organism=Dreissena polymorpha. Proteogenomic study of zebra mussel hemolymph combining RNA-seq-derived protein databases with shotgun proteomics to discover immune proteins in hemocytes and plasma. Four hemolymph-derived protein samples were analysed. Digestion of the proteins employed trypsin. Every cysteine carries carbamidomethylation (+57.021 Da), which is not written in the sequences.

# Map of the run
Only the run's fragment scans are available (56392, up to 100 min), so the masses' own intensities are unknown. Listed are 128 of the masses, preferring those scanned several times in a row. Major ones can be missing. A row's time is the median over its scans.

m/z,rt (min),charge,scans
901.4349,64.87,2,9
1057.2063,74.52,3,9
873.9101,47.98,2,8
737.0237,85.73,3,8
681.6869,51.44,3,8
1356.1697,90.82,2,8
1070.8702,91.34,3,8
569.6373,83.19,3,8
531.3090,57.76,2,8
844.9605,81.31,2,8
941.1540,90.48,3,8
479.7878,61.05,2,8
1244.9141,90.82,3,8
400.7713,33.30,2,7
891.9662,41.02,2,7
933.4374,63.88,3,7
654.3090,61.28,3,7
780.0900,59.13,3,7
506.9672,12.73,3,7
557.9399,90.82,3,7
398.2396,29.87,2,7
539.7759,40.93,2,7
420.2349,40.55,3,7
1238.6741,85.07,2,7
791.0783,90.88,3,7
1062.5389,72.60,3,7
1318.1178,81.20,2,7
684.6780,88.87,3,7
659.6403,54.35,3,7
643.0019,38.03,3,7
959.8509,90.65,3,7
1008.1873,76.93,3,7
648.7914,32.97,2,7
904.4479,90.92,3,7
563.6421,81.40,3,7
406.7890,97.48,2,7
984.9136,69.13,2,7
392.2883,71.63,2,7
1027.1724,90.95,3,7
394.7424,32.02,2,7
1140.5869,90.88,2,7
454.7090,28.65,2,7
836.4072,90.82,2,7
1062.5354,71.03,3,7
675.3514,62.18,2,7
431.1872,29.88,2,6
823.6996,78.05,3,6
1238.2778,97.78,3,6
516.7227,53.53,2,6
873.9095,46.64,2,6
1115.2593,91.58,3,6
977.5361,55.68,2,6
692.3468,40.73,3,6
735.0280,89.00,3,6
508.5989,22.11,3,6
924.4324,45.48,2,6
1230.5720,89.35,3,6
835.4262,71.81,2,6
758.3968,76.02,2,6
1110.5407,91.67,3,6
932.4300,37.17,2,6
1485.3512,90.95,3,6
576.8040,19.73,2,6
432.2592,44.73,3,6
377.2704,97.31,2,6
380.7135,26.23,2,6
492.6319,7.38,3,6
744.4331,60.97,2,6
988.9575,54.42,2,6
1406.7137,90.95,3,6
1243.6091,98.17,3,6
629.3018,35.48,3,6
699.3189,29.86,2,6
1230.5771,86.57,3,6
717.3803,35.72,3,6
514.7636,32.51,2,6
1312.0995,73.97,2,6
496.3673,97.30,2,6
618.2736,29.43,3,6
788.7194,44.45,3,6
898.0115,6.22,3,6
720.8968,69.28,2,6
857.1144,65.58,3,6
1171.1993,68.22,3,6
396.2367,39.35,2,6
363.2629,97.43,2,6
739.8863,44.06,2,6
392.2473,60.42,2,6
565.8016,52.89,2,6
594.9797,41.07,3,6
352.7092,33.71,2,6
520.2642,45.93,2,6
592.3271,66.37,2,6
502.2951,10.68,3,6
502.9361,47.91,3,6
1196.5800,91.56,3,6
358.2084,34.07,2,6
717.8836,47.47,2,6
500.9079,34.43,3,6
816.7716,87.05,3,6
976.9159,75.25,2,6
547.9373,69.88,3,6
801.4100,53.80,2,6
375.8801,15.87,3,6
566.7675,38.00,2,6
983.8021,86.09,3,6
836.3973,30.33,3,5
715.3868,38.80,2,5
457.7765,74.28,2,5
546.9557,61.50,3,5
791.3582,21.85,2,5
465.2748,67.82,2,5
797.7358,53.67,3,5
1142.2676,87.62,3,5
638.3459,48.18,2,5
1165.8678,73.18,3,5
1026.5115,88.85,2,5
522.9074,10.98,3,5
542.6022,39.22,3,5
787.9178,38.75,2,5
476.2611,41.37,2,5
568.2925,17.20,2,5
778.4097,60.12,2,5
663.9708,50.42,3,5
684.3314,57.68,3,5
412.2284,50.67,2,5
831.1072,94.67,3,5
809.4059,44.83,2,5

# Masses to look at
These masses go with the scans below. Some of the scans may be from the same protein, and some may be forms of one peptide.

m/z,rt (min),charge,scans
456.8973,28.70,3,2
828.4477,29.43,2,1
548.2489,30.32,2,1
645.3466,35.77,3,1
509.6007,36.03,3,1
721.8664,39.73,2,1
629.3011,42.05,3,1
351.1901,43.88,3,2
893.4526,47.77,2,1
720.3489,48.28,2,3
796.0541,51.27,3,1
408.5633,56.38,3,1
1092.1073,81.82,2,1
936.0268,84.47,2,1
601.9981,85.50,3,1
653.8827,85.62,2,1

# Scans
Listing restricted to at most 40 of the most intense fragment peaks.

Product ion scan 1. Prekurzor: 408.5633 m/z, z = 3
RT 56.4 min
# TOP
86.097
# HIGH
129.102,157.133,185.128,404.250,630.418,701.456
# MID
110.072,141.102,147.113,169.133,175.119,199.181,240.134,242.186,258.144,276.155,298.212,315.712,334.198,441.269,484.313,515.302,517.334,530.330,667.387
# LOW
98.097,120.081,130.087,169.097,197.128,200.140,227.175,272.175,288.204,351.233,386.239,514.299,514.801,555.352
Leading candidate: NIDTLHELLR
Posterior probability: 0.99
From: phosphatidylinositol-3,4,5-trisphosphate 5-phosphatase (DPMN_132878, A0A9D4J9A1)
Peak assignments:
- 86.097: imm. L/I
- 110.072: imm. H
- 175.119: y1
- 200.140: a2
- 288.204: y2
- 334.198: y5²⁺
- 441.269: y7²⁺
- 530.330: y4
- 667.387: y5

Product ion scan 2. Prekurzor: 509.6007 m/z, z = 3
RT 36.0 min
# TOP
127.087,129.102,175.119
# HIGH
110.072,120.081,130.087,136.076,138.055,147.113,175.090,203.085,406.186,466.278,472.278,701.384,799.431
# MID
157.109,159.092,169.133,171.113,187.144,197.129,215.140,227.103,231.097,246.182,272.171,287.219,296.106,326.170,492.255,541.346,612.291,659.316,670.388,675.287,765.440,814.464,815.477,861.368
Leading candidate: KPSANLDKYFTDK
Posterior probability: 0.60
Lower-ranked matches: LTEIINTDHENVK selected as M+1 (confidence 0.20)
More than one peptide fits the precursor and some of the fragments.
From: Calnexin (DPMN_073449, A0A9D4HD71), if the peptide is right
Peak assignments for the first candidate:
- 120.081: imm. F
- 129.102: y1-H2O
- 130.087: y1-NH3
- 136.076: imm. Y
- 147.113: y1

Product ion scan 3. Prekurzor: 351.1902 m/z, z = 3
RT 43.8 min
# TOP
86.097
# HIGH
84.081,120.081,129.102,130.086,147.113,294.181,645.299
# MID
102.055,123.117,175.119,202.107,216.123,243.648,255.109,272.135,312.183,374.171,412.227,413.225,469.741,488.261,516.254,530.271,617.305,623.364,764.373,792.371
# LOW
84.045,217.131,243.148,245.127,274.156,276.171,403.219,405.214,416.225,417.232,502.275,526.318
Leading candidate: LDRPFEFK
Posterior probability: 0.99
From: Calnexin (DPMN_073449, A0A9D4HD71)
Peak assignments:
- 84.045: imm. E-H2O
- 84.081: imm. K-NH3
- 86.097: imm. L/I
- 102.055: imm. E
- 120.081: imm. F
- 129.102: y1-H2O
- 130.086: y1-NH3
- 147.113: y1
- 217.131: int(PF-CO)
- 245.127: int(PF)
- 272.135: int(DR)
- 276.171: y2-H2O
- 294.181: y2
- 374.171: int(PFE)
- 403.219: y6-H2O²⁺
- 405.214: y3-H2O
- 412.227: y6²⁺
- 469.741: y7²⁺
- 516.254: int(DRPF)
- 530.271: int(RPFE)

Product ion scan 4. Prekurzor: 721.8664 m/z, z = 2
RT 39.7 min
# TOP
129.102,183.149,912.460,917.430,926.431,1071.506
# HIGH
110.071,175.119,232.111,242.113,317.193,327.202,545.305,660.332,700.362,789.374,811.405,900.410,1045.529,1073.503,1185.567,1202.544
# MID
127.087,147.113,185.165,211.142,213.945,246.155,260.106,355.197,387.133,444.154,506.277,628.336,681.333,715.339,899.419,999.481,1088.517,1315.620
Leading candidate: SGPIK[+43.0058]QEDLDAAR
Posterior probability: 0.85
From: Calnexin (DPMN_073449, A0A9D4HD71)
Peak assignments:
- 175.119: y1
- 242.113: b3
- 246.155: y2
- 317.193: y3
- 327.202: a4
- 355.197: b4
- 545.305: y5
- 660.332: y6
- 789.374: y7
- 899.419: y8-H2O
- 900.410: y8-NH3
- 917.430: y8
- 1071.506: y9-NH3

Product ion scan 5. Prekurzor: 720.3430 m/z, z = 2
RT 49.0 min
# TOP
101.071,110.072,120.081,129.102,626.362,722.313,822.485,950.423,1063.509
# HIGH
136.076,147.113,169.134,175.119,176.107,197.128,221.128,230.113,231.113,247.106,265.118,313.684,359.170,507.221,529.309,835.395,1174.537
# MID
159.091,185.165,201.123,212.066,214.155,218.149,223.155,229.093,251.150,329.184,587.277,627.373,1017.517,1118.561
Leading candidate: FTQLDLSQCEAK
Posterior probability: 0.99
From: phosphatidylinositol-3,4,5-trisphosphate 5-phosphatase (DPMN_132878, A0A9D4J9A1)
Peak assignments:
- 101.071: imm. Q
- 120.081: imm. F
- 129.102: y1-H2O
- 147.113: y1
- 201.123: y2-NH3
- 218.149: y2
- 221.128: a2
- 230.113: int(TQ)
- 231.113: b2-H2O
- 329.184: y3-H2O
- 359.170: b3-H2O
- 507.221: y4
- 587.277: b5-H2O
- 722.313: y6
- 835.395: y7
- 950.423: y8
- 1063.509: y9
- 1174.537: y10-NH3

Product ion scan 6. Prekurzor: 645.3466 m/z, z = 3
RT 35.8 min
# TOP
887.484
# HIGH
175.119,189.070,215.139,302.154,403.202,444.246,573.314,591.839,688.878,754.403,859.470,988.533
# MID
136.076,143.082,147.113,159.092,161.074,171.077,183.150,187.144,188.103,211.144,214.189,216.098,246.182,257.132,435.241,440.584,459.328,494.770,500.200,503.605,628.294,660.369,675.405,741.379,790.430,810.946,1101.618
Leading candidate: NTPLMGHGGLSAGAQRPLR selected as M+1
Posterior probability: 0.90
From: phosphatidylinositol-3,4,5-trisphosphate 5-phosphatase (DPMN_132878, A0A9D4J9A1)
Peak assignments:
- 175.119: y1
- 188.103: a2
- 216.098: b2
- 302.154: int(LMG)
- 573.314: y17³⁺
- 591.839: y12²⁺
- 660.369: y13²⁺
- 688.878: y14²⁺
- 754.403: y15²⁺
- 810.946: y16²⁺
- 859.470: y17²⁺

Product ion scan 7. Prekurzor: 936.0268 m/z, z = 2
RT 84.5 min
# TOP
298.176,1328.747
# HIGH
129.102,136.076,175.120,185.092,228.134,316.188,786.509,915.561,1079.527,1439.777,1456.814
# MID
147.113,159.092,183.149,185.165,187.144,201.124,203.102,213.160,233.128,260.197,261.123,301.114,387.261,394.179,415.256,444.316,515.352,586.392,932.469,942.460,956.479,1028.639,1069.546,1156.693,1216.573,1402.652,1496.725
Leading candidate: TTLVQGDQLESLAAAIIK
Posterior probability: 0.99
From: C2H2-type domain-containing protein (DPMN_036495, A0A9D4MCM3)
Peak assignments:
- 129.102: y1-H2O
- 147.113: y1
- 185.092: b2-H2O
- 185.165: int(LV-CO)
- 201.124: int(SL)
- 203.102: b2
- 213.160: int(LV)
- 228.134: int(VQ)
- 260.197: y2
- 298.176: b3-H2O
- 301.114: int(QGD)
- 316.188: b3
- 387.261: a4
- 415.256: b4
- 444.316: y4
- 515.352: y5
- 586.392: y6
- 786.509: y8
- 915.561: y9
- 1028.639: y10
- 1156.693: y11
- 1328.747: y13
- 1439.777: y14-NH3
- 1456.814: y14

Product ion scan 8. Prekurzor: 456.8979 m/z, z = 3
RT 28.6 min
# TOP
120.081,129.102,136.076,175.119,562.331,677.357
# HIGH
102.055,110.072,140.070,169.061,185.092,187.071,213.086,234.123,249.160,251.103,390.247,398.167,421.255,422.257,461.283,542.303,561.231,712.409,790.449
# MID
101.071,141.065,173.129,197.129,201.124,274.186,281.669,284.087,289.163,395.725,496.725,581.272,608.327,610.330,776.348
Leading candidate: QTADYLDTASKR
Posterior probability: 0.99
From: Uncharacterized protein (DPMN_108189, A0A9D4QKP6)
Peak assignments:
- 101.071: a1
- 136.076: imm. Y
- 175.119: y1
- 187.071: int(AD)
- 213.086: b2-NH3
- 281.669: y5²⁺
- 390.247: y3
- 395.725: y7²⁺
- 398.167: b4-H2O
- 461.283: y4
- 561.231: b5-H2O
- 562.331: y5
- 677.357: y6
- 790.449: y7

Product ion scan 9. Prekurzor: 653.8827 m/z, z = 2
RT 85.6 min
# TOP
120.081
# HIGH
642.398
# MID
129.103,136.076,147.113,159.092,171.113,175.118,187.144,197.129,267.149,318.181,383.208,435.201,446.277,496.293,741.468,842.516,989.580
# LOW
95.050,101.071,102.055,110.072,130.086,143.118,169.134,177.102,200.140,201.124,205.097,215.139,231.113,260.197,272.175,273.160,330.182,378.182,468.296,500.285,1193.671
Leading candidate: IGFFTVPVWLK
Posterior probability: 0.99
From: phosphatidylinositol-3,4,5-trisphosphate 5-phosphatase (DPMN_132878, A0A9D4J9A1)
Peak assignments:
- 120.081: imm. F
- 129.103: y1-H2O
- 130.086: y1-NH3
- 143.118: a2
- 147.113: y1
- 159.092: imm. W
- 169.134: int(VP-CO)
- 171.113: b2
- 177.102: int(GF-CO)
- 197.129: int(VP)
- 201.124: int(TV)
- 205.097: int(GF)
- 260.197: y2
- 318.181: b3
- 383.208: int(PVW)
- 446.277: y3
- 496.293: int(PVWL)
- 642.398: y5
- 741.468: y6
- 842.516: y7
- 989.580: y8
- 1193.671: y10

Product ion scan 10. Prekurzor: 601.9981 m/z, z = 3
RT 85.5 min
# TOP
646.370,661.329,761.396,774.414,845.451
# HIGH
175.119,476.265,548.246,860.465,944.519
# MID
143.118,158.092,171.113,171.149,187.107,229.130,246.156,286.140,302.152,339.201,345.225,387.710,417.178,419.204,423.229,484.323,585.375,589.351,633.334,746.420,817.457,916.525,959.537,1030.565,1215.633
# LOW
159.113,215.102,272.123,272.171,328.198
Leading candidate: unidentified

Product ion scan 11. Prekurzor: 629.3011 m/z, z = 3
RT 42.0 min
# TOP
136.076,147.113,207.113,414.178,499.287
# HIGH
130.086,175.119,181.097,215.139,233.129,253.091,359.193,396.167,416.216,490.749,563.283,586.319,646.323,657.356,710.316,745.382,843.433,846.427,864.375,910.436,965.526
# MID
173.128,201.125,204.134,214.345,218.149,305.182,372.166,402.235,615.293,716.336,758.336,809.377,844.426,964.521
Leading candidate: SFHDKTPYTVM[+15.9949]FGPDK
Posterior probability: 0.99
From: Calnexin (DPMN_073449, A0A9D4HD71)
Peak assignments:
- 130.086: y1-NH3
- 136.076: imm. Y
- 147.113: y1
- 207.113: a2
- 359.193: y3
- 372.166: b3
- 416.216: y4
- 563.283: y5
- 615.293: b5
- 646.323: y6-CH4SO
- 710.316: y6
- 716.336: b6
- 910.436: y8

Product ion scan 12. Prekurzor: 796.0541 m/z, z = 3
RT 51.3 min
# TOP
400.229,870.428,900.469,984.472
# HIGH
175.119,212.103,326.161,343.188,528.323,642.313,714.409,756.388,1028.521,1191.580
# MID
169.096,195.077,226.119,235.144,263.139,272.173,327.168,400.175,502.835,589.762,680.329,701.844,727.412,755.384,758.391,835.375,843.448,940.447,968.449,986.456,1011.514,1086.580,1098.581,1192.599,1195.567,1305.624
Leading candidate: WRPAMIDNPNYQGEWKPQR
Posterior probability: 0.99
From: Calnexin (DPMN_073449, A0A9D4HD71)
Peak assignments:
- 169.096: int(PA)
- 175.119: y1
- 212.103: int(NP)
- 226.119: int(PQ)
- 326.161: b2-NH3
- 343.188: b2
- 400.229: y3
- 528.323: y4
- 642.313: b5
- 701.844: y11²⁺
- 714.409: y5
- 843.448: y6
- 870.428: b7
- 900.469: y7
- 984.472: b8
- 1011.514: y8-NH3
- 1028.521: y8
- 1191.580: y9
- 1195.567: b10
- 1305.624: y10

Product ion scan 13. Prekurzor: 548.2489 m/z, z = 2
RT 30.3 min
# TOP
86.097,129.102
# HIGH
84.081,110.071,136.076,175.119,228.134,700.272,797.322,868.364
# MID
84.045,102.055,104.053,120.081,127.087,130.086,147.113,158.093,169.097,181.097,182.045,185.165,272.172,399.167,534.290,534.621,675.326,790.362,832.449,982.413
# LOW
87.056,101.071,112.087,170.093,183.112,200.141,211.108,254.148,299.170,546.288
Leading candidate: INAPSYCDR
Posterior probability: 0.99
From: phosphatidylinositol-3,4,5-trisphosphate 5-phosphatase (DPMN_132878, A0A9D4J9A1)
Peak assignments:
- 86.097: imm. L/I
- 87.056: imm. N
- 112.087: imm. R-NH3
- 136.076: imm. Y
- 158.093: y1-NH3
- 169.097: int(AP)
- 175.119: y1
- 200.141: a2
- 211.108: b2-NH3
- 228.134: b2
- 299.170: b3
- 399.167: y6²⁺
- 700.272: y5
- 797.322: y6
- 868.364: y7
- 982.413: y8

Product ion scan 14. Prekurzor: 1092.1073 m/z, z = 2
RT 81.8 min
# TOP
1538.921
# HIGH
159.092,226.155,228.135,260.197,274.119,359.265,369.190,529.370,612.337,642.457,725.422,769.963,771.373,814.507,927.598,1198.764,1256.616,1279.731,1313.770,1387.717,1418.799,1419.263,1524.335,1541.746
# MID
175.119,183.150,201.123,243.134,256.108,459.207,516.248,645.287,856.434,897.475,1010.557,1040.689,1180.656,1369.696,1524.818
Leading candidate: WSLEEPKDSALIGDLGLVLK
Posterior probability: 0.99
From: Calnexin (DPMN_073449, A0A9D4HD71)
Peak assignments:
- 159.092: imm. W
- 201.123: int(SL)
- 226.155: int(PK)
- 243.134: int(LE)
- 256.108: b2-H2O
- 260.197: y2
- 274.119: b2
- 359.265: y3
- 369.190: b3-H2O
- 459.207: int(SLEE)
- 516.248: b4
- 529.370: y5
- 612.337: int(PKDSAL)
- 642.457: y6
- 645.287: b5
- 769.963: y15²⁺
- 771.373: b14²⁺
- 814.507: y8
- 856.434: b16²⁺
- 927.598: y9
- 1040.689: y10
- 1256.616: b11
- 1313.770: y13
- 1369.696: b12
- 1538.921: y15
- 1541.746: b14

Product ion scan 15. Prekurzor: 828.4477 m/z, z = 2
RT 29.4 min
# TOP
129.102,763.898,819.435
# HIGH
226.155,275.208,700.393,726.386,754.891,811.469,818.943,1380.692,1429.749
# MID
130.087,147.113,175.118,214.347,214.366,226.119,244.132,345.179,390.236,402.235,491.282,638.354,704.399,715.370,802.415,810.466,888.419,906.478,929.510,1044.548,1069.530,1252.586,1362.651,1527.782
Leading candidate: KPSANLDKYFTDKK selected as M+1
Posterior probability: 0.99
From: Calnexin (DPMN_073449, A0A9D4HD71)
Peak assignments:
- 129.102: y1-H2O
- 130.087: y1-NH3
- 147.113: y1
- 226.155: b2
- 275.208: y2
- 345.179: int(TDK)
- 390.236: y3
- 491.282: y4
- 638.354: y5
- 715.370: y12²⁺
- 726.386: b7
- 754.891: b13²⁺
- 763.898: y13²⁺
- 818.943: parent-H2O²⁺
- 819.435: parent-NH3²⁺
- 929.510: y7
- 1044.548: y8
- 1380.692: b12
- 1429.749: y12

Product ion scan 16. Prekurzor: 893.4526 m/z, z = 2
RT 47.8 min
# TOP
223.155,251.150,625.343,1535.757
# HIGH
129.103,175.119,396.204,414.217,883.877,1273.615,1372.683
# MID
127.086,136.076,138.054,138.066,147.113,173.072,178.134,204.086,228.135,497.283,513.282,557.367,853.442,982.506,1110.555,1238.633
Leading candidate: HIYVYQELDQPGAPR
Posterior probability: 0.99
From: Ku70/Ku80 N-terminal alpha/beta domain-containing protein (DPMN_011437, A0A9D4N1R5)
Peak assignments:
- 136.076: imm. Y
- 175.119: y1
- 223.155: a2
- 251.150: b2
- 396.204: b3-H2O
- 414.217: b3
- 497.283: y5
- 513.282: b4
- 625.343: y6
- 853.442: y8
- 982.506: y9
- 1110.555: y10
- 1273.615: y11
- 1372.683: y12
- 1535.757: y13

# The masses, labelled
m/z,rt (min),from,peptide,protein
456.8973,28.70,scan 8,QTADYLDTASKR,Uncharacterized protein (A0A9D4QKP6)
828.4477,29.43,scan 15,KPSANLDKYFTDKK selected as M+1,Calnexin (A0A9D4HD71)
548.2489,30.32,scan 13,INAPSYCDR,"phosphatidylinositol-3,4,5-trisphosphate 5-phosphatase (A0A9D4J9A1)"
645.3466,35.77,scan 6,NTPLMGHGGLSAGAQRPLR selected as M+1,"phosphatidylinositol-3,4,5-trisphosphate 5-phosphatase (A0A9D4J9A1)"
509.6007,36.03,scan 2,KPSANLDKYFTDK (uncertain),"Calnexin (A0A9D4HD71), if the peptide is right"
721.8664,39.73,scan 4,SGPIK[+43.0058]QEDLDAAR,Calnexin (A0A9D4HD71)
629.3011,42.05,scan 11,SFHDKTPYTVM[+15.9949]FGPDK,Calnexin (A0A9D4HD71)
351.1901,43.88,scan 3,LDRPFEFK,Calnexin (A0A9D4HD71)
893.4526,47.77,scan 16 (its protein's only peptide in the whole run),HIYVYQELDQPGAPR,Ku70/Ku80 N-terminal alpha/beta domain-containing protein (A0A9D4N1R5) (rests on one peptide)
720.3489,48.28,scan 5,FTQLDLSQCEAK,"phosphatidylinositol-3,4,5-trisphosphate 5-phosphatase (A0A9D4J9A1)"
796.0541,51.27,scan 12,WRPAMIDNPNYQGEWKPQR,Calnexin (A0A9D4HD71)
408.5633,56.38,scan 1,NIDTLHELLR,"phosphatidylinositol-3,4,5-trisphosphate 5-phosphatase (A0A9D4J9A1)"
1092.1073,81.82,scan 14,WSLEEPKDSALIGDLGLVLK,Calnexin (A0A9D4HD71)
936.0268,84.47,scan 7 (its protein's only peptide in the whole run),TTLVQGDQLESLAAAIIK,C2H2-type domain-containing protein (A0A9D4MCM3) (rests on one peptide)
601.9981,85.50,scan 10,no label,-
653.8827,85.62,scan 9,IGFFTVPVWLK,"phosphatidylinositol-3,4,5-trisphosphate 5-phosphatase (A0A9D4J9A1)"

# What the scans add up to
- Scans 1, 5, 6, 9 and 13: 5 peptides of phosphatidylinositol-3,4,5-trisphosphate 5-phosphatase (DPMN_132878, A0A9D4J9A1). These scans cover residues 119-130, 181-190, 644-652, 752-762 and 952-970 of its 1287 residues.
- Scans 3, 4, 11, 12, 14 and 15: 6 peptides of Calnexin (DPMN_073449, A0A9D4HD71). These scans cover residues 98-117, 129-136, 172-187, 215-228, 377-395 and 501-513 of its 604 residues. Scan 2 may belong here too.